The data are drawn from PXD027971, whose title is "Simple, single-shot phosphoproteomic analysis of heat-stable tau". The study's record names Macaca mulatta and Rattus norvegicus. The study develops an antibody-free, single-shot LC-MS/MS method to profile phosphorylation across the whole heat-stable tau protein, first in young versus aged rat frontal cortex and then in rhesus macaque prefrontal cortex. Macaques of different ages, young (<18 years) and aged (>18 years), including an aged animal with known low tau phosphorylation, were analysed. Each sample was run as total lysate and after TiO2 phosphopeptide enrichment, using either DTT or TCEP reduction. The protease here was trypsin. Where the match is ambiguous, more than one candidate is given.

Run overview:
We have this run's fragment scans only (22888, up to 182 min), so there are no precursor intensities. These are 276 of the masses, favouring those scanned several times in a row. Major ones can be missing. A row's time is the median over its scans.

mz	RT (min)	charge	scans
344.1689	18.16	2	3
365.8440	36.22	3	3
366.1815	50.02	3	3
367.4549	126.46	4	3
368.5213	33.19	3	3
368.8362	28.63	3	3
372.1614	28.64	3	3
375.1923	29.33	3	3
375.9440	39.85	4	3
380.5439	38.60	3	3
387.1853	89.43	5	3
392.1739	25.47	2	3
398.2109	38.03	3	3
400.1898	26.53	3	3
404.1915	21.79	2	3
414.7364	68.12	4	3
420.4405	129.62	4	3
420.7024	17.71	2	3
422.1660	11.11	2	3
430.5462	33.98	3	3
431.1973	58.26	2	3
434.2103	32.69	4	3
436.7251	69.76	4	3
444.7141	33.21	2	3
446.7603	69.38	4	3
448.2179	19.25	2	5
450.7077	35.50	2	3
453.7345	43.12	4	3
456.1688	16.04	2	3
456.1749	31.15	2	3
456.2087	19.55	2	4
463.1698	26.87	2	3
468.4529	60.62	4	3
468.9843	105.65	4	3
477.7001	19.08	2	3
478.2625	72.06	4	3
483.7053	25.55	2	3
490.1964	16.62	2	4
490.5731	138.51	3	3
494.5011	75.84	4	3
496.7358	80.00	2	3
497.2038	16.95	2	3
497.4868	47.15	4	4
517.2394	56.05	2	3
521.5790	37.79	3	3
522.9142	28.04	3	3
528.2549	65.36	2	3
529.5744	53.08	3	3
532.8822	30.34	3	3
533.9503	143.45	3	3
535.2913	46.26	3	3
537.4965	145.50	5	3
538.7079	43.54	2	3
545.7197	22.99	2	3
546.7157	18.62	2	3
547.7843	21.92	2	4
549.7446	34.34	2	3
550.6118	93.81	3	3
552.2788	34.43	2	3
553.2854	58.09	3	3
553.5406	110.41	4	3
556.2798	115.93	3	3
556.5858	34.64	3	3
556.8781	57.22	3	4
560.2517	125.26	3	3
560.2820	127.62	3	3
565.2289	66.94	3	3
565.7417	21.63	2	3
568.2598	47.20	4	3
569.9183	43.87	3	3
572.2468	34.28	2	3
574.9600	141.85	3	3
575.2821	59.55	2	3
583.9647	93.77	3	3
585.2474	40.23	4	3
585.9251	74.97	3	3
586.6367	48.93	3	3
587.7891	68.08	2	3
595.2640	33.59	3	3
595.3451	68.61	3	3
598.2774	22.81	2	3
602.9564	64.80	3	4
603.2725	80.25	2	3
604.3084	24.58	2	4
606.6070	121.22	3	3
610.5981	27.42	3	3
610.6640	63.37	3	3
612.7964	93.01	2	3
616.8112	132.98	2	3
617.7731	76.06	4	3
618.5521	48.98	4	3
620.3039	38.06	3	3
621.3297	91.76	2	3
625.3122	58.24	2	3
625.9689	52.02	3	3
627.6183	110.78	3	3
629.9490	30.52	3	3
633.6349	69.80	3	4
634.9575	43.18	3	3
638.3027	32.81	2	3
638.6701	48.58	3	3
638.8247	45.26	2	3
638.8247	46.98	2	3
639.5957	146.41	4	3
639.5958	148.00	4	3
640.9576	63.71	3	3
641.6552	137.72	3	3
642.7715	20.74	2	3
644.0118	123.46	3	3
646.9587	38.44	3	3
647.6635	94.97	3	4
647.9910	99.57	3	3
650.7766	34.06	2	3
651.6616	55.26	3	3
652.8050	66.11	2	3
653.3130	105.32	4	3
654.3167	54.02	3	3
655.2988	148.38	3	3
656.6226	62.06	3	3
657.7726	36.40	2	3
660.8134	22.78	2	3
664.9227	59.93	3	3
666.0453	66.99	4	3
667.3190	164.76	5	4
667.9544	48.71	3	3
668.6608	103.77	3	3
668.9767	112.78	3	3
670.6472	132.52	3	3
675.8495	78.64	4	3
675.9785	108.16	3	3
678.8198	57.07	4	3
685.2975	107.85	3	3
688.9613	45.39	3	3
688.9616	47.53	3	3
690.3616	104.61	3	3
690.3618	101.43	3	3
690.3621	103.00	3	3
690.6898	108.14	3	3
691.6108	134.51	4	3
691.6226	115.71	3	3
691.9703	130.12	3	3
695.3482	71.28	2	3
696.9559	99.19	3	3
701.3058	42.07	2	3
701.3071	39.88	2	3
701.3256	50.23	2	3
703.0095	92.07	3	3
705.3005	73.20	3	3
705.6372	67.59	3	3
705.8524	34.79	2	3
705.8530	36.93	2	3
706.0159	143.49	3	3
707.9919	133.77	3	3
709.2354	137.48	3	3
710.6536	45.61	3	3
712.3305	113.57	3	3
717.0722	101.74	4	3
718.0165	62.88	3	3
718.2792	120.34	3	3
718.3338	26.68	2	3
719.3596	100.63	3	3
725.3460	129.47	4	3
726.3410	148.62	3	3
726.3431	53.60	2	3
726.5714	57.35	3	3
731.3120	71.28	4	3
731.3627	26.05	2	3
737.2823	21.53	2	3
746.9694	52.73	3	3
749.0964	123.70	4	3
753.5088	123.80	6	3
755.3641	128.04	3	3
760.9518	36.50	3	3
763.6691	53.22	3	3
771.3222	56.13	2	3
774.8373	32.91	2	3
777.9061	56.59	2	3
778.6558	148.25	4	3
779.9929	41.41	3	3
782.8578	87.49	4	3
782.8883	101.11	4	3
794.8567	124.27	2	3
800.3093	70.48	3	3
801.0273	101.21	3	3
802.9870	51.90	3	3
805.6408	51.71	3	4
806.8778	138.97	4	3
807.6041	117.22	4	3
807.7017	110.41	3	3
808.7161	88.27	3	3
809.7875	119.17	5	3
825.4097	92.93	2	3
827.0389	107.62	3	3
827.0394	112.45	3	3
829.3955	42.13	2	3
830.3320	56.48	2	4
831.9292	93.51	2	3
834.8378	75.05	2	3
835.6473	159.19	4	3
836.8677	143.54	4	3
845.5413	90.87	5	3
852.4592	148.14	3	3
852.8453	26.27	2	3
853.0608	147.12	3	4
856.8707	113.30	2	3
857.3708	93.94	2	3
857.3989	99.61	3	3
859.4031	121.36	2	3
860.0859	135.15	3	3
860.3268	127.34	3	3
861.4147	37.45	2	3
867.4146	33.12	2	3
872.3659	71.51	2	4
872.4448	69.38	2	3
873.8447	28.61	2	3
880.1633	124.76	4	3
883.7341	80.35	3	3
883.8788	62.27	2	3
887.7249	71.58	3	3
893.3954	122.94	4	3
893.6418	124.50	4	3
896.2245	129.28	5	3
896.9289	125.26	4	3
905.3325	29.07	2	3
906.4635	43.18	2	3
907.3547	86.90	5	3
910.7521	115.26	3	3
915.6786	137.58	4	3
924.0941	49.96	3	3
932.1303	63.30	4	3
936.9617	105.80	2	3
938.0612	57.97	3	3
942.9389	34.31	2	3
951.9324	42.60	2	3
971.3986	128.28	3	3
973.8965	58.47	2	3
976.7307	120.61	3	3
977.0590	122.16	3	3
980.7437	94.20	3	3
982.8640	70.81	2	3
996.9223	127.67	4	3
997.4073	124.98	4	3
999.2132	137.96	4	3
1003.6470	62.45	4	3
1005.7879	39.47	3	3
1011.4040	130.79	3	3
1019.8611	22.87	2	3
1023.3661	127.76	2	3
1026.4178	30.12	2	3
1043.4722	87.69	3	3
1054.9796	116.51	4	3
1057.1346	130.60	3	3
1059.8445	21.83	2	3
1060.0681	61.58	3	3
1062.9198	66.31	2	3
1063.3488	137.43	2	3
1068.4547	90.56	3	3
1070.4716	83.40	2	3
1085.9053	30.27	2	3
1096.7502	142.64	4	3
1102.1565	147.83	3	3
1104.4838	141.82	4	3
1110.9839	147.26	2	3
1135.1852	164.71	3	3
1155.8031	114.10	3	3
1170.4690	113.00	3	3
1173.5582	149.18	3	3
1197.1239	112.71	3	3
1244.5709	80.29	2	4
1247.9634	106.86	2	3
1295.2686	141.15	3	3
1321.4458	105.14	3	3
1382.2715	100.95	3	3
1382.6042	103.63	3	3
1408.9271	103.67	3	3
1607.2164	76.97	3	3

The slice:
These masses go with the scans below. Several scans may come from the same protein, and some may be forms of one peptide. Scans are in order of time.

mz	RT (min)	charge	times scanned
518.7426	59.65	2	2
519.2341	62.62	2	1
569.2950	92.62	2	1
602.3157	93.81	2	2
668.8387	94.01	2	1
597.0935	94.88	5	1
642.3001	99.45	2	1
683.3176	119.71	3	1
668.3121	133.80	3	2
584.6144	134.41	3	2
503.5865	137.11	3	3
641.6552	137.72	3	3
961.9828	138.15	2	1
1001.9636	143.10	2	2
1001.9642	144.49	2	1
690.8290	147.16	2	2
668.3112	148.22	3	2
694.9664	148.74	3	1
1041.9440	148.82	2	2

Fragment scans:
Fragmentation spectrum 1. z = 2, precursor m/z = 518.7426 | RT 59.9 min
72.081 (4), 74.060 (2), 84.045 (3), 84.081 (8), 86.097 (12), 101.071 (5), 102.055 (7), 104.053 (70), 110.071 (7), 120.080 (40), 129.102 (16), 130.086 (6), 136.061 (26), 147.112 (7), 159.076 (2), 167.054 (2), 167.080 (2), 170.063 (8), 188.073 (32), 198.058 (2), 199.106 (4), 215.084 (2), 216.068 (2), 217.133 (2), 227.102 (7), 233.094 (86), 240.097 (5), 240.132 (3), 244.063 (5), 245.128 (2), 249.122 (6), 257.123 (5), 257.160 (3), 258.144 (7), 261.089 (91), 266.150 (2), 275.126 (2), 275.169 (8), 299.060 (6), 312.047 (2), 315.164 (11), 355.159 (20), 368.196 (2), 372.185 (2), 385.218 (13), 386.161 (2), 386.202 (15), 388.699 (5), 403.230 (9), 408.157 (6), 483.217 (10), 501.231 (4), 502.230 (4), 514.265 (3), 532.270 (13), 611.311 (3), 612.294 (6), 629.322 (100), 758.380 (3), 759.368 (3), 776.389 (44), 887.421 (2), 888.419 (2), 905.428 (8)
Interpretation: MEFPEQQK [very high, 99%]
Source protein: Microtubule-associated protein 2 (Map2, P15146, Rattus norvegicus)
Annotated peaks: imm E-H2O 84.045, imm K-NH3 84.081, imm Q 101.071, imm E 102.055, imm M 104.053, imm F 120.080, y(1)-H2O 129.102, y(1)-NH3 130.086, y(1) 147.112, internal PE-CO 199.106, internal FP-CO 217.133, internal PE 227.102, a(2) 233.094, internal FP 245.128, internal QQ 257.123, y(2)-H2O 257.160, y(2)-NH3 258.144, b(2) 261.089, y(2) 275.169, y(5) 2+ 315.164, internal PEQ 355.159, y(3)-H2O 385.218, y(3)-NH3 386.202, y(6) 2+ 388.699, y(3) 403.230, b(3) 408.157, internal PEQQ 483.217, internal FPEQ 502.230, y(4) 532.270, y(5)-H2O 611.311, y(5)-NH3 612.294, y(5) 629.322, y(6)-H2O 758.380, y(6)-NH3 759.368, y(6) 776.389, y(7)-H2O 887.421, y(7) 905.428

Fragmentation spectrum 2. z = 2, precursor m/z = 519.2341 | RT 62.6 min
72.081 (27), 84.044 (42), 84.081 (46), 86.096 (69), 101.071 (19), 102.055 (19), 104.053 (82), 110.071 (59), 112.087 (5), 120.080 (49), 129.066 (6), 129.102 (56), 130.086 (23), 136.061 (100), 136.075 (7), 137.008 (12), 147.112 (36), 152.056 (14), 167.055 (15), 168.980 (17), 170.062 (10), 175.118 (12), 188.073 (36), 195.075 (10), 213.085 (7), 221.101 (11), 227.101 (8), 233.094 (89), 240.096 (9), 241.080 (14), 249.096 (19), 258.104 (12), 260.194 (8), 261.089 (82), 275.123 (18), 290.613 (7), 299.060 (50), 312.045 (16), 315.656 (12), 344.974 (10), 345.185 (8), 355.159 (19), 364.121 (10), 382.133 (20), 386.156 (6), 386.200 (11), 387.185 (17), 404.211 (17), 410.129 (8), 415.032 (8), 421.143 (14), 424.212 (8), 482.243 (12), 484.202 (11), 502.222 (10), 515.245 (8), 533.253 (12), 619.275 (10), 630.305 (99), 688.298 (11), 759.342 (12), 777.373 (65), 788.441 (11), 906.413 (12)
Compared with scan 1, this peptide measures about 0.98 Da heavier. The peaks in common include that scan's b(2) and y(1). Moved by the same mass, divided by the ion's charge: that scan's y(3) to 404.211, y(4) to 533.253, y(5) to 630.305, y(5) 2+ to 315.656, y(6) to 777.373.
Interpretation: MEFPEQQ(+0.98)K [high, 90%]; MEFPEQ(+0.98)QK [very low, 10%]
Source protein: Microtubule-associated protein 2 (Map2, P15146, Rattus norvegicus)
Annotated peaks (best match): imm E-H2O 84.044, imm K-NH3 84.081, imm Q 101.071, imm E 102.055, imm M 104.053, imm F 120.080, y(1)-H2O 129.102, y(1)-NH3 130.086, y(1) 147.112, a(2) 233.094, b(2) 261.089, y(5) 2+ 315.656, internal PEQ 355.159, y(3)-H2O 386.200, y(3)-NH3 387.185, y(3) 404.211, internal PEQQ(+0.98) 484.202, y(4)-H2O 515.245, y(4) 533.253, y(5) 630.305, y(6) 777.373, y(7) 906.413

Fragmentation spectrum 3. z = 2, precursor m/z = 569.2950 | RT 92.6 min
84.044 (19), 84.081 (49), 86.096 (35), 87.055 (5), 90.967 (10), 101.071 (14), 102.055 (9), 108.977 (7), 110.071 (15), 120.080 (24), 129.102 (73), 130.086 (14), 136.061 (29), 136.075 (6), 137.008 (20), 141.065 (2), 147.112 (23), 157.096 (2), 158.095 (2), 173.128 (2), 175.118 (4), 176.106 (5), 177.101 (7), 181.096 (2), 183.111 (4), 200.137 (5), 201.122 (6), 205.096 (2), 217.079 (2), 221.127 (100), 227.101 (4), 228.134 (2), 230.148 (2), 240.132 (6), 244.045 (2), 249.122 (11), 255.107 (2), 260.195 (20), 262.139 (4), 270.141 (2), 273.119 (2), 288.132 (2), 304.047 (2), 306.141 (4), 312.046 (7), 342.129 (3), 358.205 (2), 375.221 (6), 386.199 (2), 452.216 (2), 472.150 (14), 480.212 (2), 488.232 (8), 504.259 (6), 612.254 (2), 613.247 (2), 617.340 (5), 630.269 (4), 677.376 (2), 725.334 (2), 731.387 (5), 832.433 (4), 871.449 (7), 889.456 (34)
Interpretation: TFGTNLEDIK [very high, 99%]
Source protein: Microtubule-associated protein 2 (Map2, P15146, Rattus norvegicus)
Annotated peaks: imm E-H2O 84.044, imm K-NH3 84.081, imm L/I 86.096, imm N 87.055, imm E 102.055, imm F 120.080, y(1)-H2O 129.102, y(1)-NH3 130.086, y(1) 147.112, internal FG-CO 177.101, internal NL-CO 200.137, internal FG 205.096, a(2) 221.127, internal NL 228.134, b(2) 249.122, internal GTN-H2O 255.107, y(2) 260.195, internal GTN 273.119, b(3)-H2O 288.132, b(3) 306.141, y(3) 375.221, internal GTNL 386.199, y(4) 504.259, y(5) 617.340, y(6) 731.387, y(7) 832.433, y(8)-H2O 871.449, y(8) 889.456

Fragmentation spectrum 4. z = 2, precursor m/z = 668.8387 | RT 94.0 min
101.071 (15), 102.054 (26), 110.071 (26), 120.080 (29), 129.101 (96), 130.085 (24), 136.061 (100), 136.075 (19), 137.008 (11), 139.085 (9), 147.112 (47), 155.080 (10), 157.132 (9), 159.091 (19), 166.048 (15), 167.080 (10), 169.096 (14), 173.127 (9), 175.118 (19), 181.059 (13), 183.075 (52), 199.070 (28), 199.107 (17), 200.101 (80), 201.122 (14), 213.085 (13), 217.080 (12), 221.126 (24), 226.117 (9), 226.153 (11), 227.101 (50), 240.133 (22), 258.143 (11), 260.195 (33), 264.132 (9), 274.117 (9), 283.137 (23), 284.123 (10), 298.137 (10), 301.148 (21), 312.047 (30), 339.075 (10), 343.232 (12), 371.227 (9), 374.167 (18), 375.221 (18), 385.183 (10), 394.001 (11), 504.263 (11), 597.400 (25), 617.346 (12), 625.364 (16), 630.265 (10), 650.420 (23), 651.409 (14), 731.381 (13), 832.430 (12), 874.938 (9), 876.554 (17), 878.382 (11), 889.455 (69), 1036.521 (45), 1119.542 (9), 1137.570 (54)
Compared with scan 3, this peptide measures about 199.09 Da heavier. Recurring here: scan 3's y(1), y(2), y(3), y(4), y(5), y(6), y(7) and y(8).
Interpretation: AQTFGTNLEDIK [very high, 99%]
Source protein: Microtubule-associated protein 2 (Map2, P15146, Rattus norvegicus)
Annotated peaks: imm Q 101.071, imm E 102.054, imm F 120.080, y(1)-H2O 129.101, y(1)-NH3 130.085, y(1) 147.112, b(2)-NH3 183.075, b(2) 200.101, y(2) 260.195, b(3)-H2O 283.137, b(3)-NH3 284.123, b(3) 301.148, y(3) 375.221, y(4) 504.263, y(5) 617.346, y(6) 731.381, y(7) 832.430, y(8) 889.455, y(9) 1036.521, y(10) 1137.570

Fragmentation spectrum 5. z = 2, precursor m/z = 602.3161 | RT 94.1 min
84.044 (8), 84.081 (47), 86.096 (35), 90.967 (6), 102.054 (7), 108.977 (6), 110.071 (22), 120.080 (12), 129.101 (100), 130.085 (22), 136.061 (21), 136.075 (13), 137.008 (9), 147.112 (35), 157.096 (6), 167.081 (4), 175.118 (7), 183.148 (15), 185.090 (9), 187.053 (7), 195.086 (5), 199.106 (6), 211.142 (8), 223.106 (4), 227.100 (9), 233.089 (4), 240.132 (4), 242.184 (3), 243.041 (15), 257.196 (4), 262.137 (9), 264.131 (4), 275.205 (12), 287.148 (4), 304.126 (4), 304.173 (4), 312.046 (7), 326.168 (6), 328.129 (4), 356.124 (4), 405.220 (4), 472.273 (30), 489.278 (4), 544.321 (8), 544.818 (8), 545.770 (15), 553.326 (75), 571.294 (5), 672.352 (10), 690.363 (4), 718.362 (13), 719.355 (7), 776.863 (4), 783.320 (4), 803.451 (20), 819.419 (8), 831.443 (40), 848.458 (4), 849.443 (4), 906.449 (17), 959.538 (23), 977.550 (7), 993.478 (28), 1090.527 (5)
Interpretation: LPSSFAEPLDK [very high, 99%]
Source protein: Microtubule-associated protein 2 (Map2, P15146, Rattus norvegicus)
Annotated peaks: imm E-H2O 84.044, imm K-NH3 84.081, imm L/I 86.096, imm E 102.054, imm F 120.080, y(1)-H2O 129.101, y(1)-NH3 130.085, y(1) 147.112, a(2) 183.148, b(2) 211.142, y(2) 262.137, internal PLD 326.168, y(4) 472.273, y(10) 2+ 545.770, y(6) 672.352, y(7) 819.419, y(8) 906.449, y(9) 993.478, y(10) 1090.527

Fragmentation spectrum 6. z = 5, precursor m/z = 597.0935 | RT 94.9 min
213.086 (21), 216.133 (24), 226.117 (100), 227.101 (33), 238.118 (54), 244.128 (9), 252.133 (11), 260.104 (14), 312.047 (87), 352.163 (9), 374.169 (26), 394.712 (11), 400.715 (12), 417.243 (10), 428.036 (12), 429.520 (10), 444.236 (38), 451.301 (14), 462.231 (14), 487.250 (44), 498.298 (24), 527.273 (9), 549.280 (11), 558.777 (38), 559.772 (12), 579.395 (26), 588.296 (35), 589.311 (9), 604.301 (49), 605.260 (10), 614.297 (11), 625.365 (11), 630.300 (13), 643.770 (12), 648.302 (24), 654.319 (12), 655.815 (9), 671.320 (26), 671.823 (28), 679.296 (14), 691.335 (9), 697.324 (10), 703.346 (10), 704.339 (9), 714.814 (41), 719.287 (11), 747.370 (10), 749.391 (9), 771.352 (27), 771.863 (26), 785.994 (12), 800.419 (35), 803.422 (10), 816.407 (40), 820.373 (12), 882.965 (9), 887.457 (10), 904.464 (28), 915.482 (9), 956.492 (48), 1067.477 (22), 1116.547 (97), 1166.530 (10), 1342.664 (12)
Interpretation: MQSKPGEDFEHAALVPQPDTSKTPQDK [high, 90%]
Source protein: Microtubule-associated protein 2 (Map2, P15146, Rattus norvegicus)
Annotated peaks: b(4) 2+ 238.118, y(4) 2+ 244.128, b(2) 260.104, b(11) 3+ 429.520, y(4) 487.250, y(10) 2+ 558.777, y(5) 588.296, y(11)-NH3 2+ 614.297, b(11) 2+ 643.770, y(12) 2+ 671.320, y(12) 2+ isotope 671.823, b(12) 2+ 679.296, b(13) 2+ 714.814, b(14) 2+ 771.352, y(7) 803.422, y(8)-NH3 887.457, y(8) 904.464, y(10) 1116.547

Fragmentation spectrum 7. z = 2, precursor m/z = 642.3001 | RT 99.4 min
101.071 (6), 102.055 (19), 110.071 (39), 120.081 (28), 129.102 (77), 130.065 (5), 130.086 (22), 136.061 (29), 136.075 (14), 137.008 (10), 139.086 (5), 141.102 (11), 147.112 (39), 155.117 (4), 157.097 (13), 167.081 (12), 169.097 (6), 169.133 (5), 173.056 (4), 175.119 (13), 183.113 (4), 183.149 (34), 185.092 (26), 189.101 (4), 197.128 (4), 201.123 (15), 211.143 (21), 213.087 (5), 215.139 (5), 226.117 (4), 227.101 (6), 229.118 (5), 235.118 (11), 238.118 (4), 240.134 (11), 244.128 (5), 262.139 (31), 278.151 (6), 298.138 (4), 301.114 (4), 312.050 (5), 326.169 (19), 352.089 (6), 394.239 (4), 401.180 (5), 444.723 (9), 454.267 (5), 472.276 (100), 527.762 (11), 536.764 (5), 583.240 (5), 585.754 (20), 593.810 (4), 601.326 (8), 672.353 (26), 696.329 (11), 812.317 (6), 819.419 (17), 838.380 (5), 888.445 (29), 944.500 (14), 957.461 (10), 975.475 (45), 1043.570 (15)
Against scan 5, this peptide measures about 79.97 Da heavier. The peaks in common include scan 5's b(2), y(1), y(2), y(4), y(6) and y(7). Shifted by that mass, divided by the ion's charge: that scan's y(10) 2+ to 585.754.
Interpretation: LPSS(+79.97)FAEPLDK [high, 95%]; LPS(+79.97)SFAEPLDK [very low, 5%]
Source protein: Microtubule-associated protein 2 (Map2, P15146, Rattus norvegicus)
Annotated peaks (best match): imm E 102.055, imm F 120.081, y(1)-H2O 129.102, y(1)-NH3 130.086, y(1) 147.112, internal PS-CO 157.097, internal PS-H2O 167.081, a(2) 183.149, internal PS 185.092, internal LD-CO 201.123, b(2) 211.143, internal EP 227.101, internal LD 229.118, y(2)-H2O 244.128, y(2) 262.139, internal AEP 298.138, internal PLD 326.169, internal PSS(+79.97) 352.089, y(8)-H3PO4 2+ 444.723, y(4)-H2O 454.267, y(4) 472.276, y(10)-H3PO4 2+ 536.764, y(10) 2+ 585.754, y(6) 672.353, b(7) 812.317, y(7) 819.419, y(8)-H3PO4 888.445, y(9)-H3PO4 975.475

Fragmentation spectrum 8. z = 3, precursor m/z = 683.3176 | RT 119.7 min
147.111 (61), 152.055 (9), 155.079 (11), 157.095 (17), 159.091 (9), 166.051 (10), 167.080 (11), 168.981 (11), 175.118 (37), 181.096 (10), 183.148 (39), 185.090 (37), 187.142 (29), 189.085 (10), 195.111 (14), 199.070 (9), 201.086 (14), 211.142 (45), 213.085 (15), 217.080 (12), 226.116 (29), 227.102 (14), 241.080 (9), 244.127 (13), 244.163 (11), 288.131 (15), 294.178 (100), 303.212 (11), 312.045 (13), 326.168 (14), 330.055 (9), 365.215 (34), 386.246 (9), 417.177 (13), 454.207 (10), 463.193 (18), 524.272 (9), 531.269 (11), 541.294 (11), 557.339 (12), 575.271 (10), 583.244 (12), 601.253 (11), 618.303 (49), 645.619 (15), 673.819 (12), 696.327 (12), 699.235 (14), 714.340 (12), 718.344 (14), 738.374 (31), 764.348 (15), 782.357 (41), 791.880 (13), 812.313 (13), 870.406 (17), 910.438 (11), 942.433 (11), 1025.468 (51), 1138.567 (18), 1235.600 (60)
Interpretation: LPS(+79.97)SFAEPLDKEETEFK as its M+1 isotope [low, 55%]; LPSS(+79.97)FAEPLDKEETEFK as its M+1 isotope [low, 45%]
Source protein: Microtubule-associated protein 2 (Map2, P15146, Rattus norvegicus)
Annotated peaks (best match): y(1) 147.111, a(2) 183.148, internal AE 201.086, b(2) 211.142, internal EP 227.102, internal DK 244.127, y(2) 294.178, internal PLD 326.168, y(4) 524.272, y(10) 2+ 618.303, y(11)-H2O 2+ 673.819, internal PS(+79.97)SFAE 699.235, b(7)-H3PO4 714.340, y(12) 2+ 718.344, y(6) 782.357, y(13) 2+ 791.880, b(7) 812.313, y(7) 910.438, y(8) 1025.468, y(10) 1235.600

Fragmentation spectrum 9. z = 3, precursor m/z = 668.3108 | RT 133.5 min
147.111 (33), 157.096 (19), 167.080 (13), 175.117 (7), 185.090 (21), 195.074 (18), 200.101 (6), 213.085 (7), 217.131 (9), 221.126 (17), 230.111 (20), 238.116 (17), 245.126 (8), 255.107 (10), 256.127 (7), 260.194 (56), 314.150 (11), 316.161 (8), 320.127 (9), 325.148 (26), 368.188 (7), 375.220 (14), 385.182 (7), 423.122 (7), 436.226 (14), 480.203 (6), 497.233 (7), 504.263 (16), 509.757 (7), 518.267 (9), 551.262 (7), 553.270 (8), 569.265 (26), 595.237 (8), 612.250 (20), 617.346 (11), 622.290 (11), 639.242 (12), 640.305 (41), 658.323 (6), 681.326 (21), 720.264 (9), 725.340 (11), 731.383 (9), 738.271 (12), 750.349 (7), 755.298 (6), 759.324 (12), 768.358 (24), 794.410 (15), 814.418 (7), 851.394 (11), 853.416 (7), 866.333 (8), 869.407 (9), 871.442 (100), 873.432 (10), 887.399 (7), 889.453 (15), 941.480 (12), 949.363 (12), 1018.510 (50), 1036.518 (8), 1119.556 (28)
Against scan 4, this peptide measures about 666.25 Da heavier. Recurring here: that scan's y(1), y(2), y(3), y(4), y(5), y(6), y(8) and y(9). Shifted by that mass: that scan's b(2) to 866.333 (b(8) here).
Interpretation: SPAS(+79.97)PFAQTFGTNLEDIK [moderate, 70%]; S(+79.97)PASPFAQTFGTNLEDIK [very low, 20%]
Source protein: Microtubule-associated protein 2 (Map2, P15146, Rattus norvegicus)
Annotated peaks (best match): y(1) 147.111, a(2) 157.096, b(2)-H2O 167.080, b(2) 185.090, internal AQ 200.101, internal PF-CO 217.131, internal QT 230.111, b(3)-H2O 238.116, internal PF 245.126, b(3) 256.127, y(2) 260.194, internal PFA 316.161, b(4)-H3PO4 325.148, y(3) 375.220, b(4) 423.122, y(8)-H2O 2+ 436.226, y(4) 504.263, y(9)-H2O 2+ 509.757, b(6)-H3PO4 569.265, y(5) 617.346, b(7)-H3PO4 640.305, b(7)-H2O 720.264, y(6) 731.383, b(7) 738.271, b(8)-H3PO4 768.358, y(7)-H2O 814.418, b(8) 866.333, b(9)-H3PO4 869.407, y(8)-H2O 871.442, y(8) 889.453, b(9)-H2O 949.363, y(9)-H2O 1018.510, y(9) 1036.518, y(10)-H2O 1119.556

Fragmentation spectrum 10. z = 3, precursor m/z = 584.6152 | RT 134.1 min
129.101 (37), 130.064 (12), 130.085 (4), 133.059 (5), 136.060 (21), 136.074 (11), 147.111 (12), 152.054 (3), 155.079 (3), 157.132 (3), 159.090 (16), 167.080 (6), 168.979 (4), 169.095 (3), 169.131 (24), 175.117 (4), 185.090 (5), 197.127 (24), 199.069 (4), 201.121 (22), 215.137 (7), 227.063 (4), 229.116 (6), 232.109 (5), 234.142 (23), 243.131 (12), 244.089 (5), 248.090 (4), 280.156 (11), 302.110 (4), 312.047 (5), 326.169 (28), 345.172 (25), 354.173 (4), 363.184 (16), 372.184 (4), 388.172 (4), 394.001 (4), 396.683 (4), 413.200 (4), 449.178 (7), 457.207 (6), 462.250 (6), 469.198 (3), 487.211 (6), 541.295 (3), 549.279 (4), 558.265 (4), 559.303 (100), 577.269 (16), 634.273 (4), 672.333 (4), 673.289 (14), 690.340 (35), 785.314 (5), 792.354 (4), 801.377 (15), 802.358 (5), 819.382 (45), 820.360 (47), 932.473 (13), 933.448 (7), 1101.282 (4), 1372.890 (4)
Interpretation: DQKDWFIEMPVESK [very high, 99%]
Source protein: Microtubule-associated protein 2 (Map2, P15146, Rattus norvegicus)
Annotated peaks: y(1)-H2O 129.101, y(1)-NH3 130.085, y(1) 147.111, imm W 159.090, internal PV-CO 169.131, internal PV 197.127, internal VE-CO 201.121, internal IE-CO 215.137, b(2)-NH3 227.063, internal VE 229.116, y(2) 234.142, internal IE 243.131, b(2) 244.089, y(5) 2+ 280.156, internal DW 302.110, internal PVE 326.169, y(3)-H2O 345.172, b(3)-H2O 354.173, y(3) 363.184, b(3) 372.184, internal PVES 413.200, internal DWF 449.178, internal EMPV 457.207, y(4) 462.250, b(4)-H2O 469.198, b(4) 487.211, y(5)-H2O 541.295, internal QKDW 558.265, y(5) 559.303, internal KDWF 577.269, y(6)-H2O 672.333, b(5) 673.289, y(6) 690.340, a(6) 792.354, y(7)-H2O 801.377, y(7) 819.382, b(6) 820.360, y(8) 932.473, b(7) 933.448

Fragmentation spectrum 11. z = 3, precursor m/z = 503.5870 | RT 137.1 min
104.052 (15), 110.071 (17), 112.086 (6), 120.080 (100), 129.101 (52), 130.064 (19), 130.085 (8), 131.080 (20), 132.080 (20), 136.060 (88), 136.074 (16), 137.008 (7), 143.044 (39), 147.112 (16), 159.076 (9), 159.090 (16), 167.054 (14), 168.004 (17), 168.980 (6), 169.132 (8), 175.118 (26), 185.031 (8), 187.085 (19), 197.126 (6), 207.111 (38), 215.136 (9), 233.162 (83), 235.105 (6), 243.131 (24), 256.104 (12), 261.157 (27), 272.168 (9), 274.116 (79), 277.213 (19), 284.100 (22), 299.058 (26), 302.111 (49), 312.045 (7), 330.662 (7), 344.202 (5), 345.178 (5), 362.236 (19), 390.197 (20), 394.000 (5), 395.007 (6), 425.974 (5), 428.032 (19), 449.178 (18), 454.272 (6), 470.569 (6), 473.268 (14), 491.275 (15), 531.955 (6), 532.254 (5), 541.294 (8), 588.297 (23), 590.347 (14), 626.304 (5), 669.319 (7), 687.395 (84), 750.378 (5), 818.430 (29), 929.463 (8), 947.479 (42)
Interpretation: DWFIEMPVESKK [very high, 99%]
Source protein: Microtubule-associated protein 2 (Map2, P15146, Rattus norvegicus)
Annotated peaks: imm M 104.052, imm F 120.080, y(1)-H2O 129.101, y(1)-NH3 130.085, y(1) 147.112, imm W 159.090, internal PV-CO 169.132, internal PV 197.126, internal IE-CO 215.136, internal FI-CO 233.162, internal IE 243.131, internal FI 261.157, a(2) 274.116, b(2)-H2O 284.100, b(2) 302.111, y(6) 2+ 344.202, y(3) 362.236, internal FIE 390.197, b(3) 449.178, y(4)-H2O 473.268, y(4) 491.275, internal PVESK 541.294, y(5) 590.347, y(6) 687.395, y(7) 818.430, y(8)-H2O 929.463, y(8) 947.479

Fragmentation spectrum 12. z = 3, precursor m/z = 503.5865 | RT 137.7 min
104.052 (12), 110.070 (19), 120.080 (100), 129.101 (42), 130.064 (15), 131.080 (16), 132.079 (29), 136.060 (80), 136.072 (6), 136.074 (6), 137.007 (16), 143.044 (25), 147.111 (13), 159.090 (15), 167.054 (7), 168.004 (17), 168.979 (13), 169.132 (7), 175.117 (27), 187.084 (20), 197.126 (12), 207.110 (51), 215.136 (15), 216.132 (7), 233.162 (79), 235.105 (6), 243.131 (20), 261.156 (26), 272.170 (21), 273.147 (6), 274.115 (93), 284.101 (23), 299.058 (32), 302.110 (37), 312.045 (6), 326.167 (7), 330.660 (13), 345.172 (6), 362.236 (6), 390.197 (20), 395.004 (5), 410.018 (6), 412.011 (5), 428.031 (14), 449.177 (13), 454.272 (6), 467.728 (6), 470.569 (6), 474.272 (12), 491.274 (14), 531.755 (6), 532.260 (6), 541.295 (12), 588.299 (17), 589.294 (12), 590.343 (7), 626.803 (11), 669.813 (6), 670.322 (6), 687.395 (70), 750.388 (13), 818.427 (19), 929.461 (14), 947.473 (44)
Same precursor as scan 11. Recurring here: scan 11's b(3), y(1), y(3), y(4), y(5), y(6), y(7) and y(8).
Interpretation: DWFIEMPVESKK [very high, 99%]
Source protein: Microtubule-associated protein 2 (Map2, P15146, Rattus norvegicus)
Annotated peaks: imm M 104.052, imm F 120.080, y(1)-H2O 129.101, y(1) 147.111, imm W 159.090, a(2) 274.115, b(2)-H2O 284.101, b(2) 302.110, internal PVE 326.167, internal ESK 345.172, y(3) 362.236, internal FIE 390.197, b(3) 449.177, y(4) 491.274, internal PVESK 541.295, y(5) 590.343, y(6) 687.395, y(7) 818.427, y(8)-H2O 929.461, y(8) 947.473

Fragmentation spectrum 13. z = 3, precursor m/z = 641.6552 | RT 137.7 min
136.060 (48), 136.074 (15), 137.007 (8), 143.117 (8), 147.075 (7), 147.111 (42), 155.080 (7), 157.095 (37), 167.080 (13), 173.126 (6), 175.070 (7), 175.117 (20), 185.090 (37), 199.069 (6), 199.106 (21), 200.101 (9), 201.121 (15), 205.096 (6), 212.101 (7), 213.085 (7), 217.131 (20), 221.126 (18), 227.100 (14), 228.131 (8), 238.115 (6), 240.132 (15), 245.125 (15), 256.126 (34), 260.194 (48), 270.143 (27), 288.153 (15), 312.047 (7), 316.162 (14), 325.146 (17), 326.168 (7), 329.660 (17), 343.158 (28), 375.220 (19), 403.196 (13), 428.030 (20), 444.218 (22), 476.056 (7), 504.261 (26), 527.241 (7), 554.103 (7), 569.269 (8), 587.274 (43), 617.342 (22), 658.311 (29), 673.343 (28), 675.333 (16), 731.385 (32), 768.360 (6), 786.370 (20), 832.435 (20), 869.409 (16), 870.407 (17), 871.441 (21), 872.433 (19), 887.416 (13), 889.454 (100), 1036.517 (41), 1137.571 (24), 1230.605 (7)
Against scan 4, this peptide measures about 586.28 Da heavier. Recurring here: that scan's y(3), y(4), y(5), y(6), y(7), y(8), y(9) and y(10). Moved by the same mass: that scan's b(2) to 786.370 (b(8) here), b(3) to 887.416 (b(9) here).
Interpretation: SPASPFAQTFGTNLEDIK [very high, 98%]
Source protein: Microtubule-associated protein 2 (Map2, P15146, Rattus norvegicus)
Annotated peaks: y(1) 147.111, a(2) 157.095, b(2)-H2O 167.080, b(2) 185.090, internal AQ 200.101, internal FG 205.096, internal PF-CO 217.131, a(3) 228.131, b(3)-H2O 238.115, internal PF 245.125, b(3) 256.126, y(2) 260.194, internal PFA 316.162, b(4)-H2O 325.146, b(4) 343.158, y(3) 375.220, internal ASPF 403.196, internal PFAQ 444.218, y(4) 504.261, b(6)-H2O 569.269, b(6) 587.274, y(5) 617.342, b(7) 658.311, y(6) 731.385, b(8)-H2O 768.360, b(8) 786.370, y(7) 832.435, b(9)-H2O 869.409, b(9)-H2O isotope 870.407, y(8)-H2O 871.441, y(8)-NH3 872.433, b(9) 887.416, y(8) 889.454, y(9) 1036.517, y(10) 1137.571

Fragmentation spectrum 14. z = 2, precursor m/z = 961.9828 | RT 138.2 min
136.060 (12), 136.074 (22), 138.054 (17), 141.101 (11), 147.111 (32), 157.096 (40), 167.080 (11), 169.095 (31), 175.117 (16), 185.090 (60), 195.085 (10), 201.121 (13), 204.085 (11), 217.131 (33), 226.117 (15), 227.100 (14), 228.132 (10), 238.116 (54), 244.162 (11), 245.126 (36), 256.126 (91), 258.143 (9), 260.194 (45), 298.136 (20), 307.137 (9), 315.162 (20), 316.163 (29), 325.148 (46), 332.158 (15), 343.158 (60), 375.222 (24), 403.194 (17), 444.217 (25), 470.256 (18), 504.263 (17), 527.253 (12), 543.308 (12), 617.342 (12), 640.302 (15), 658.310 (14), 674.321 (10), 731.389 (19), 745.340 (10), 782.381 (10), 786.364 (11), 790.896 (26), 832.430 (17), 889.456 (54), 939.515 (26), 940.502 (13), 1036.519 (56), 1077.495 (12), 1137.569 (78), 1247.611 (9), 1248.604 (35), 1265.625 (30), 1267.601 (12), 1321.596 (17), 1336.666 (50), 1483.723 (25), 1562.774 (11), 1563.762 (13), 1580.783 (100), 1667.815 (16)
Same neutral mass as scan 13, in a different charge state and at about the same time. The peaks in common include scan 13's y(3), y(4), y(5), y(6), y(7), y(8), y(9) and y(10).
Interpretation: SPASPFAQTFGTNLEDIK [very high, 99%]
Source protein: Microtubule-associated protein 2 (Map2, P15146, Rattus norvegicus)
Annotated peaks: internal PA-CO 141.101, y(1) 147.111, a(2) 157.096, b(2)-H2O 167.080, internal PA 169.095, b(2) 185.090, internal PF-CO 217.131, a(3) 228.132, b(3)-H2O 238.116, internal PF 245.126, b(3) 256.126, y(2) 260.194, a(4) 315.162, internal PFA 316.163, b(4)-H2O 325.148, internal SPF 332.158, b(4) 343.158, y(3) 375.222, internal ASPF 403.194, internal PFAQ 444.217, y(4) 504.263, y(5) 617.342, b(7)-H2O 640.302, b(7) 658.310, y(6) 731.389, y(14)-NH3 2+ 782.381, b(8) 786.364, y(14) 2+ 790.896, y(7) 832.430, y(8) 889.456, y(9) 1036.519, y(10) 1137.569, y(11)-H2O 1247.611, y(11)-NH3 1248.604, y(11) 1265.625, y(12) 1336.666, y(13) 1483.723, y(14)-H2O 1562.774, y(14)-NH3 1563.762, y(14) 1580.783, y(15) 1667.815

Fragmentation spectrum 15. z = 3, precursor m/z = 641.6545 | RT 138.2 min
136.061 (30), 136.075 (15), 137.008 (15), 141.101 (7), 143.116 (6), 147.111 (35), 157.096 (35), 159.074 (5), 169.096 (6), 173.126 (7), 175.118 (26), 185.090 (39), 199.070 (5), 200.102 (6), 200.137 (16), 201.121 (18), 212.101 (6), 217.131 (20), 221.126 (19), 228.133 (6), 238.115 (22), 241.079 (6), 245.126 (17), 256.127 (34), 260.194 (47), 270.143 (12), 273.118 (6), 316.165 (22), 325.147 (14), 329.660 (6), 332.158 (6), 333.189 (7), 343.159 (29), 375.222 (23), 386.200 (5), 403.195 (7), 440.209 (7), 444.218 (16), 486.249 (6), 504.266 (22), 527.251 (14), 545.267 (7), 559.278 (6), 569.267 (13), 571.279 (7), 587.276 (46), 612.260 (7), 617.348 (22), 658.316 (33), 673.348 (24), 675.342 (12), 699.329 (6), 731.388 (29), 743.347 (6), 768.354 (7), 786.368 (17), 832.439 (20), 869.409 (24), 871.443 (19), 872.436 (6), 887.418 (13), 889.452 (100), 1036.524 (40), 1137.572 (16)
The same precursor as scan 13. Shared peaks include scan 13's y(3), y(4), y(5), y(6), y(7), y(8), y(9) and y(10).
Interpretation: SPASPFAQTFGTNLEDIK [high, 95%]
Source protein: Microtubule-associated protein 2 (Map2, P15146, Rattus norvegicus)
Annotated peaks: internal PA-CO 141.101, y(1) 147.111, a(2) 157.096, internal AS 159.074, internal PA 169.096, b(2) 185.090, internal AQ 200.102, internal PF-CO 217.131, a(3) 228.133, b(3)-H2O 238.115, internal PF 245.126, b(3) 256.127, y(2) 260.194, internal GTN 273.118, internal PFA 316.165, b(4)-H2O 325.147, internal SPF 332.158, b(4) 343.159, y(3) 375.222, internal GTNL 386.200, internal ASPF 403.195, b(5) 440.209, internal PFAQ 444.218, y(4)-H2O 486.249, y(4) 504.266, internal PFAQT 545.267, b(6)-H2O 569.267, internal PASPFA 571.279, b(6) 587.276, y(5) 617.348, b(7) 658.316, y(6) 731.388, b(8)-H2O 768.354, b(8) 786.368, y(7) 832.439, b(9)-H2O 869.409, y(8)-H2O 871.443, y(8)-NH3 872.436, b(9) 887.418, y(8) 889.452, y(9) 1036.524, y(10) 1137.572

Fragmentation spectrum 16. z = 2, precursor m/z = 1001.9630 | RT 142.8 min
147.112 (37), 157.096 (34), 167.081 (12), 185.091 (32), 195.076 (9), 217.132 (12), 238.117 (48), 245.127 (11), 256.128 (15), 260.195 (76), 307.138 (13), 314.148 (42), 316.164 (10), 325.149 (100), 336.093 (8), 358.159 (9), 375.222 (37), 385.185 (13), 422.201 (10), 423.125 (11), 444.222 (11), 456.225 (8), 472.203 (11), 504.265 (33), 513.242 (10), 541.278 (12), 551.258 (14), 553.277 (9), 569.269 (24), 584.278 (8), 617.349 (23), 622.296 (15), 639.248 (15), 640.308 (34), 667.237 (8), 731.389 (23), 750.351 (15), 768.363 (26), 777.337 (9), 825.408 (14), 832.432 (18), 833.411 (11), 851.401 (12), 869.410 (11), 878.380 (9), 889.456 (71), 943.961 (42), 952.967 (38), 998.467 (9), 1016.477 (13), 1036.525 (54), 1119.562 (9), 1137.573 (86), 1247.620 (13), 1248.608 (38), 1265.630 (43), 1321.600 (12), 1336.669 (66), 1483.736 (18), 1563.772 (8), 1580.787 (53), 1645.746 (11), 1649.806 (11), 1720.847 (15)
Relative to scan 14, this peptide measures about 79.96 Da heavier. Shared peaks include scan 14's y(7), y(8), y(9), y(10), y(11), y(12), y(13) and y(14). Moved by the same mass: scan 14's b(4) to 423.125.
Interpretation: SPAS(+79.97)PFAQTFGTNLEDIK [very high, 98%]
Source protein: Microtubule-associated protein 2 (Map2, P15146, Rattus norvegicus)
Annotated peaks: y(1) 147.112, a(2) 157.096, b(2)-H2O 167.081, b(2) 185.091, internal PF-CO 217.132, b(3)-H2O 238.117, internal PF 245.127, b(3) 256.128, y(2) 260.195, internal PFA 316.164, b(4)-H3PO4 325.149, internal PAS(+79.97) 336.093, internal LED 358.159, y(3) 375.222, b(5)-H3PO4 422.201, b(4) 423.125, internal PFAQ 444.222, internal NLED 472.203, y(4) 504.265, b(6)-H3PO4 569.269, y(5) 617.349, b(7)-H3PO4 640.308, y(6) 731.389, b(8)-H3PO4 768.363, y(15)-H3PO4 2+ 825.408, y(7) 832.432, b(9)-H3PO4 869.410, y(8) 889.456, precursor-H3PO4 2+ 952.967, b(10)-H3PO4 1016.477, y(9) 1036.525, y(10)-H2O 1119.562, y(10) 1137.573, y(11)-H2O 1247.620, y(11)-NH3 1248.608, y(11) 1265.630, y(12) 1336.669, y(13) 1483.736, y(14)-NH3 1563.772, y(14) 1580.787, b(16)-H3PO4 1645.746, y(15)-H3PO4 1649.806, y(16)-H3PO4 1720.847

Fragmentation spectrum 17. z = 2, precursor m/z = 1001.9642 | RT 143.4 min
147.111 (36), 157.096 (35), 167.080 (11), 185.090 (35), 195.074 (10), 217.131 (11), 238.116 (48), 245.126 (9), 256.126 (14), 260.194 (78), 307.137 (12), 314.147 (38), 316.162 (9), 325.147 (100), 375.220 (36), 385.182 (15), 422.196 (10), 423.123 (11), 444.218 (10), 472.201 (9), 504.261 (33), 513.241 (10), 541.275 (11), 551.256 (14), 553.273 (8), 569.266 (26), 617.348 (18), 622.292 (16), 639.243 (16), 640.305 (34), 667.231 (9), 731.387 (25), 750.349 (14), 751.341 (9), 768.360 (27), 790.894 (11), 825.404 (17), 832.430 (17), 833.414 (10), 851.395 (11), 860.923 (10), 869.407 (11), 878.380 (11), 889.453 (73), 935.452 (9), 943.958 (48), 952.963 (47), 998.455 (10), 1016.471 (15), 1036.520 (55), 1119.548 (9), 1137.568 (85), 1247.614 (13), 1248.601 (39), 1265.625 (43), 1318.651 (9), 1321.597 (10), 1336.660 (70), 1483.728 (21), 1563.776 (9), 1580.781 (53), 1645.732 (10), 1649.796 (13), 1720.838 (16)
The same precursor as scan 16. The peaks in common include scan 16's y(7), y(8), y(9), y(10), y(11), y(12), y(13) and y(14).
Interpretation: SPAS(+79.97)PFAQTFGTNLEDIK [very high, 99%]
Source protein: Microtubule-associated protein 2 (Map2, P15146, Rattus norvegicus)
Annotated peaks: y(1) 147.111, a(2) 157.096, b(2)-H2O 167.080, b(2) 185.090, internal PF-CO 217.131, b(3)-H2O 238.116, internal PF 245.126, b(3) 256.126, y(2) 260.194, internal PFA 316.162, b(4)-H3PO4 325.147, y(3) 375.220, b(5)-H3PO4 422.196, b(4) 423.123, internal PFAQ 444.218, internal NLED 472.201, y(4) 504.261, b(6)-H3PO4 569.266, y(5) 617.348, b(7)-H3PO4 640.305, y(6) 731.387, b(8)-H3PO4 768.360, y(14) 2+ 790.894, y(15)-H3PO4 2+ 825.404, y(7) 832.430, y(16)-H3PO4 2+ 860.923, b(9)-H3PO4 869.407, y(8) 889.453, precursor-H3PO4 2+ 952.963, b(10)-H3PO4 1016.471, y(9) 1036.520, y(10)-H2O 1119.548, y(10) 1137.568, y(11)-H2O 1247.614, y(11)-NH3 1248.601, y(11) 1265.625, y(12)-H2O 1318.651, y(12) 1336.660, y(13) 1483.728, y(14) 1580.781, b(16)-H3PO4 1645.732, y(15)-H3PO4 1649.796, y(16)-H3PO4 1720.838

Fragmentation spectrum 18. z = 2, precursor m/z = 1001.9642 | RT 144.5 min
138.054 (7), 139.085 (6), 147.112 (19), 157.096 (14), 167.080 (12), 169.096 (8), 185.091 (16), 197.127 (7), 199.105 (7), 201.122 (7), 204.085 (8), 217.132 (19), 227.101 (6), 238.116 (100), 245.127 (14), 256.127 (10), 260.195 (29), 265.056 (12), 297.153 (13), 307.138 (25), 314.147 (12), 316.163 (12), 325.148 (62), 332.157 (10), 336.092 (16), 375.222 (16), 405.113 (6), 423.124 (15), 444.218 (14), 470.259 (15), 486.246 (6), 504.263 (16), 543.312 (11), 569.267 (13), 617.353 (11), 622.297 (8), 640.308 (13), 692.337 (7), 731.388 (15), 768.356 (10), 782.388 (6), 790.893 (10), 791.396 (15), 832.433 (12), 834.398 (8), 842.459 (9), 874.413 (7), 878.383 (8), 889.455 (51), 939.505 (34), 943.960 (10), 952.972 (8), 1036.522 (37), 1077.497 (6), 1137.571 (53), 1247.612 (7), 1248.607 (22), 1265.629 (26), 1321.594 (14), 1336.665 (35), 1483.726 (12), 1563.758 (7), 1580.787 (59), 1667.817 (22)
The same precursor as scan 17. A modification may sit on another residue here, which would move the fragments between the two sites. Recurring here: that scan's y(8), y(9), y(10), y(11), y(12), y(13), y(14) and y(14) 2+.
Interpretation: S(+79.97)PASPFAQTFGTNLEDIK [very high, 99%]
Source protein: Microtubule-associated protein 2 (Map2, P15146, Rattus norvegicus)
Annotated peaks: y(1) 147.112, internal SP-CO 157.096, b(2)-H3PO4 167.080, internal PA 169.096, internal SP 185.091, internal PF-CO 217.132, b(3)-H3PO4 238.116, internal PF 245.127, internal PAS 256.127, y(2) 260.195, b(2) 265.056, internal SPF-H2O 314.147, internal PFA 316.163, b(4)-H3PO4 325.148, internal SPF 332.157, b(3) 336.092, y(3) 375.222, b(4)-H2O 405.113, b(4) 423.124, internal PFAQ 444.218, y(4) 504.263, b(6)-H3PO4 569.267, b(7)-H3PO4 640.308, internal PFAQTF 692.337, y(6) 731.388, b(8)-H3PO4 768.356, y(14)-NH3 2+ 782.388, y(14) 2+ 790.893, y(14) 2+ isotope 791.396, y(7) 832.433, y(8) 889.455, precursor-H3PO4 2+ 952.972, y(9) 1036.522, y(10) 1137.571, y(11)-H2O 1247.612, y(11)-NH3 1248.607, y(11) 1265.629, y(12) 1336.665, y(13) 1483.726, y(14)-NH3 1563.758, y(14) 1580.787, y(15) 1667.817

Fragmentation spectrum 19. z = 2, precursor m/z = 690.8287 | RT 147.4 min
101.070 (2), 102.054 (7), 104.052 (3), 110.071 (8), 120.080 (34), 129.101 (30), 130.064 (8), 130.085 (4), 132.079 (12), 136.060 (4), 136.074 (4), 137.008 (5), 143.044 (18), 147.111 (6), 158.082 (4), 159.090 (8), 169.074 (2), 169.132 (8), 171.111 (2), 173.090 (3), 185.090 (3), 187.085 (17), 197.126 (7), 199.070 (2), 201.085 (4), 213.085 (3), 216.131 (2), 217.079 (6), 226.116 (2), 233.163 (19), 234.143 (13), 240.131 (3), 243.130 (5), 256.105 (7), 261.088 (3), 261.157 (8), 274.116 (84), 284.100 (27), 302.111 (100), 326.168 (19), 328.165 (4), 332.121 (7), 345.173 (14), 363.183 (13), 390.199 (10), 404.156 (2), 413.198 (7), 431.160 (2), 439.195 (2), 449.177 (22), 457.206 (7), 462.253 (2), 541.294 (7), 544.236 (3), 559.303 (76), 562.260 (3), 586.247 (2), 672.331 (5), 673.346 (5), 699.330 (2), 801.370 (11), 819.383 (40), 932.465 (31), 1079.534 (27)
Compared with scan 12, the neutral mass is about 128.09 Da lighter. The peaks in common include that scan's b(2), b(3) and y(1). Shifted by that mass: scan 12's y(3) to 234.143 (y(2) here), y(4) to 363.183 (y(3) here), y(5) to 462.253 (y(4) here), y(6) to 559.303 (y(5) here), y(8) to 819.383 (y(7) here).
Interpretation: DWFIEMPVESK [very high, 99%]
Source protein: Microtubule-associated protein 2 (Map2, P15146, Rattus norvegicus)
Annotated peaks: imm E 102.054, imm M 104.052, imm F 120.080, y(1)-H2O 129.101, y(1)-NH3 130.085, y(1) 147.111, imm W 159.090, internal PV-CO 169.132, internal PV 197.126, internal ES-H2O 199.070, y(2)-H2O 216.131, internal ES 217.079, internal FI-CO 233.163, y(2) 234.143, internal IE 243.130, internal EM 261.088, internal FI 261.157, a(2) 274.116, b(2)-H2O 284.100, b(2) 302.111, internal PVE 326.168, internal MPV 328.165, y(3)-H2O 345.173, y(3) 363.183, internal FIE 390.199, internal PVES 413.198, b(3) 449.177, internal EMPV 457.206, y(4) 462.253, y(5)-H2O 541.294, y(5) 559.303, b(4) 562.260, y(6)-H2O 672.331, y(7)-H2O 801.370, y(7) 819.383, y(8) 932.465, y(9) 1079.534

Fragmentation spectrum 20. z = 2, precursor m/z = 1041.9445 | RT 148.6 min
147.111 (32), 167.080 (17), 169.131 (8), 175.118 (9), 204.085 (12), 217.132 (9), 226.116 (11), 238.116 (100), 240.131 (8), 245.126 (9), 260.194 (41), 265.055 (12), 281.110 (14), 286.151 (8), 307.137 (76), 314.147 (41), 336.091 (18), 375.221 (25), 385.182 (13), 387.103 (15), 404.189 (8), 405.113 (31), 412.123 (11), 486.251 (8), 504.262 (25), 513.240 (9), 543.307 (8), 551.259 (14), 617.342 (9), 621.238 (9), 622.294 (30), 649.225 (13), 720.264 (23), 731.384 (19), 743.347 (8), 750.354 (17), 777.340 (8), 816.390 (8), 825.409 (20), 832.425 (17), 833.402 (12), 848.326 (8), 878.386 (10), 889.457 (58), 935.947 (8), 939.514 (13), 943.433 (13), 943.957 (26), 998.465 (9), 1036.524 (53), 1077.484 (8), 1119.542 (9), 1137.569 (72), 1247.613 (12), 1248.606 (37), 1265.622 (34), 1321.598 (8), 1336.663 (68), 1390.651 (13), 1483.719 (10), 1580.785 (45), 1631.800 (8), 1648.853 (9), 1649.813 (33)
Compared with scan 17, the neutral mass is about 79.96 Da heavier. Shared peaks include scan 17's y(7), y(8), y(9), y(10), y(11), y(12), y(13) and y(14). Shifted by that mass: that scan's b(2) to 265.055, b(3) to 336.091.
Interpretation: S(+79.97)PAS(+79.97)PFAQTFGTNLEDIK [very high, 99%]
Source protein: Microtubule-associated protein 2 (Map2, P15146, Rattus norvegicus)
Annotated peaks: y(1) 147.111, b(2)-H3PO4 167.080, internal PF-CO 217.132, b(3)-H3PO4 238.116, internal PF 245.126, y(2) 260.194, b(2) 265.055, b(3) 336.091, y(3) 375.221, b(4)-H3PO4 405.113, internal S(+79.97)PF 412.123, y(4)-H2O 486.251, y(4) 504.262, y(5) 617.342, b(6)-H3PO4 649.225, b(7)-H3PO4 720.264, y(6) 731.384, y(15)-H3PO4 2+ 825.409, y(7) 832.425, b(8)-H3PO4 848.326, y(8) 889.457, y(9) 1036.524, y(10)-H2O 1119.542, y(10) 1137.569, y(11)-H2O 1247.613, y(11)-NH3 1248.606, y(11) 1265.622, y(12) 1336.663, y(13) 1483.719, y(14) 1580.785, y(15)-H3PO4 1649.813

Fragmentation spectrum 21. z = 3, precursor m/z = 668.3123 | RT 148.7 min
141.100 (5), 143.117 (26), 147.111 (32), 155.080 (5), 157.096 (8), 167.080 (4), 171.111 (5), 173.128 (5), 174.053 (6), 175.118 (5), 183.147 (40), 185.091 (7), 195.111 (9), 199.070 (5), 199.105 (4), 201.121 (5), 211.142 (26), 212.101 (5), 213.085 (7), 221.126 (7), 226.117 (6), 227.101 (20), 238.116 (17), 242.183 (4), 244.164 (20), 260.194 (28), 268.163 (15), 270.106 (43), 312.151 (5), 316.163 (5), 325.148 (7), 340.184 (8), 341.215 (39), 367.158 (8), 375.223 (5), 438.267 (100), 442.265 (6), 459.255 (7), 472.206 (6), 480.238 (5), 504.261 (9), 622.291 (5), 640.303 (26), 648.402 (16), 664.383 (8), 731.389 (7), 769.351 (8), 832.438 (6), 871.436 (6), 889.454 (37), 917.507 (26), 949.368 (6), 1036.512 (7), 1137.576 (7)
Interpretation: S(+79.97)PASPFAQTFGTNLEDIK [low, 50%]; SPAS(+79.97)PFAQTFGTNLEDIK [low, 50%]
Source protein: Microtubule-associated protein 2 (Map2, P15146, Rattus norvegicus)
Annotated peaks (best match): y(1) 147.111, b(2)-H3PO4 167.080, b(3)-H3PO4 238.116, y(2)-H2O 242.183, y(2) 260.194, internal PFA 316.163, b(4)-H3PO4 325.148, y(3) 375.223, y(4) 504.261, b(7)-H3PO4 640.303, y(6) 731.389, y(7) 832.438, y(8)-H2O 871.436, y(8) 889.454, b(9)-H2O 949.368, y(9) 1036.512, y(10) 1137.576

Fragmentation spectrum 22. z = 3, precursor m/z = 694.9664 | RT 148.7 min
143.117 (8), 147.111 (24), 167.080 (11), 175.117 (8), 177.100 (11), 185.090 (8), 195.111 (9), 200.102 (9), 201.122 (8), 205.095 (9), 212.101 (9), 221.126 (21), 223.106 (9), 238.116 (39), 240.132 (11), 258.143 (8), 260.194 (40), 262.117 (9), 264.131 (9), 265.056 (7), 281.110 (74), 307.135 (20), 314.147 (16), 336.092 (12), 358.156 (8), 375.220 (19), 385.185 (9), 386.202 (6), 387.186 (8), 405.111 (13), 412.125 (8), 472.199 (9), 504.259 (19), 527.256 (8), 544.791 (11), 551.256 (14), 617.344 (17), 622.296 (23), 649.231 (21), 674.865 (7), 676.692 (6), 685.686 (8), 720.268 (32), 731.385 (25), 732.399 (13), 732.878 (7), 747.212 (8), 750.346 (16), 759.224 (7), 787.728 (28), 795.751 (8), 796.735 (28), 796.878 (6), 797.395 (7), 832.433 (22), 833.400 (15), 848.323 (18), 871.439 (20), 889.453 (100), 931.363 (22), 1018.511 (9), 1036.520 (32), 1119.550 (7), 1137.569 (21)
The same neutral mass as scan 20, at another charge and at about the same time. Shared peaks include that scan's y(3), y(4), y(5), y(6), y(7), y(8), y(9) and y(10).
Interpretation: S(+79.97)PAS(+79.97)PFAQTFGTNLEDIK [very high, 99%]
Source protein: Microtubule-associated protein 2 (Map2, P15146, Rattus norvegicus)
Annotated peaks: y(1) 147.111, b(2)-H3PO4 167.080, internal FG-CO 177.100, internal AQ 200.102, internal FG 205.095, b(3)-H3PO4 238.116, y(2) 260.194, b(2) 265.056, b(3) 336.092, internal LED 358.156, y(3) 375.220, internal GTNL 386.202, b(4)-H3PO4 405.111, internal S(+79.97)PF 412.125, internal NLED 472.199, y(4) 504.259, y(5) 617.344, b(6)-H3PO4 649.231, b(7)-H3PO4 720.268, y(6) 731.385, b(6) 747.212, y(7) 832.433, b(8)-H3PO4 848.323, y(8)-H2O 871.439, y(8) 889.453, y(9)-H2O 1018.511, y(9) 1036.520, y(10)-H2O 1119.550, y(10) 1137.569

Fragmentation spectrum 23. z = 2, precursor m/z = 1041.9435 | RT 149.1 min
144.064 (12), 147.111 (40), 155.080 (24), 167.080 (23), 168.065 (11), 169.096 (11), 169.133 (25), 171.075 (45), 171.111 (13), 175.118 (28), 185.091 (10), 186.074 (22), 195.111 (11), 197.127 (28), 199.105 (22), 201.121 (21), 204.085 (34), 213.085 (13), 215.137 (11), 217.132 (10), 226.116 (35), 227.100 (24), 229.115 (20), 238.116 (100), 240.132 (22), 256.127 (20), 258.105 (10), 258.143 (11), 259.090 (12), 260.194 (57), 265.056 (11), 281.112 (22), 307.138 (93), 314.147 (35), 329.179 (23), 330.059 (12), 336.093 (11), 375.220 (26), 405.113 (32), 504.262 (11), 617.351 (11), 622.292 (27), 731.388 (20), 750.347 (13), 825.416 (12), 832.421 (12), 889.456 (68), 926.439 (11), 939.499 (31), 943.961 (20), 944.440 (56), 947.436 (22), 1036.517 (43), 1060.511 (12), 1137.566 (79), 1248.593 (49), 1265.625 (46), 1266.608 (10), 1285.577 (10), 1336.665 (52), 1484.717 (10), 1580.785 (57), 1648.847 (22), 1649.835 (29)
Same precursor as scan 20. Recurring here: scan 20's y(5), y(6), y(8), y(9), y(10), y(11), y(12) and y(14).
Interpretation: S(+79.97)PAS(+79.97)PFAQTFGTNLEDIK [very high, 99%]
Source protein: Microtubule-associated protein 2 (Map2, P15146, Rattus norvegicus)
Annotated peaks: y(1) 147.111, b(2)-H3PO4 167.080, internal PA 169.096, internal DI-CO 201.121, internal DI 229.115, b(3)-H3PO4 238.116, y(2) 260.194, b(2) 265.056, internal TNL 329.179, b(3) 336.093, y(3) 375.220, b(4)-H3PO4 405.113, y(4) 504.262, y(5) 617.351, y(6) 731.388, y(8) 889.456, y(9) 1036.517, y(10) 1137.566, y(11)-NH3 1248.593, y(11) 1265.625, y(12) 1336.665, y(14) 1580.785

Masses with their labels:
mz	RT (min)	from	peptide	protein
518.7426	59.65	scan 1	MEFPEQQK	Map2
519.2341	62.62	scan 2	MEFPEQQ(+0.98)K (site uncertain)	Map2
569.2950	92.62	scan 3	TFGTNLEDIK	Map2
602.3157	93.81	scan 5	LPSSFAEPLDK	Map2
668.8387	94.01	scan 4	AQTFGTNLEDIK	Map2
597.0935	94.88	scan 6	MQSKPGEDFEHAALVPQPDTSKTPQDK	Map2
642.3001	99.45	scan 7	LPSS(+79.97)FAEPLDK (site uncertain)	Map2
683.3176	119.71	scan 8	LPS(+79.97)SFAEPLDKEETEFK as its M+1 isotope (site uncertain)	Map2
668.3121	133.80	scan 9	SPAS(+79.97)PFAQTFGTNLEDIK (site uncertain)	Map2
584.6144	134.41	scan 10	DQKDWFIEMPVESK	Map2
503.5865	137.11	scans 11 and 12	DWFIEMPVESKK	Map2
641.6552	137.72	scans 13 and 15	SPASPFAQTFGTNLEDIK	Map2
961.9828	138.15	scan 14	SPASPFAQTFGTNLEDIK	Map2
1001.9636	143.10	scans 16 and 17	SPAS(+79.97)PFAQTFGTNLEDIK	Map2
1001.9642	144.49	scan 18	S(+79.97)PASPFAQTFGTNLEDIK	Map2
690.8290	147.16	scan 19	DWFIEMPVESK	Map2
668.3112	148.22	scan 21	S(+79.97)PASPFAQTFGTNLEDIK (site uncertain)	Map2
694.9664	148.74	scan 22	S(+79.97)PAS(+79.97)PFAQTFGTNLEDIK	Map2
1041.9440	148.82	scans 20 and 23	S(+79.97)PAS(+79.97)PFAQTFGTNLEDIK	Map2

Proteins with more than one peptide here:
- Scans 1, 2, 3, 4, 5, 6, 7, 8, 9, 10, 11, 12, 13, 14, 15, 16, 17, 18, 19, 20, 21, 22 and 23: 10 peptides of Microtubule-associated protein 2 (Map2, P15146, Rattus norvegicus). These scans cover residues 159-210, 221-238 and 261-275 of its 1861 residues.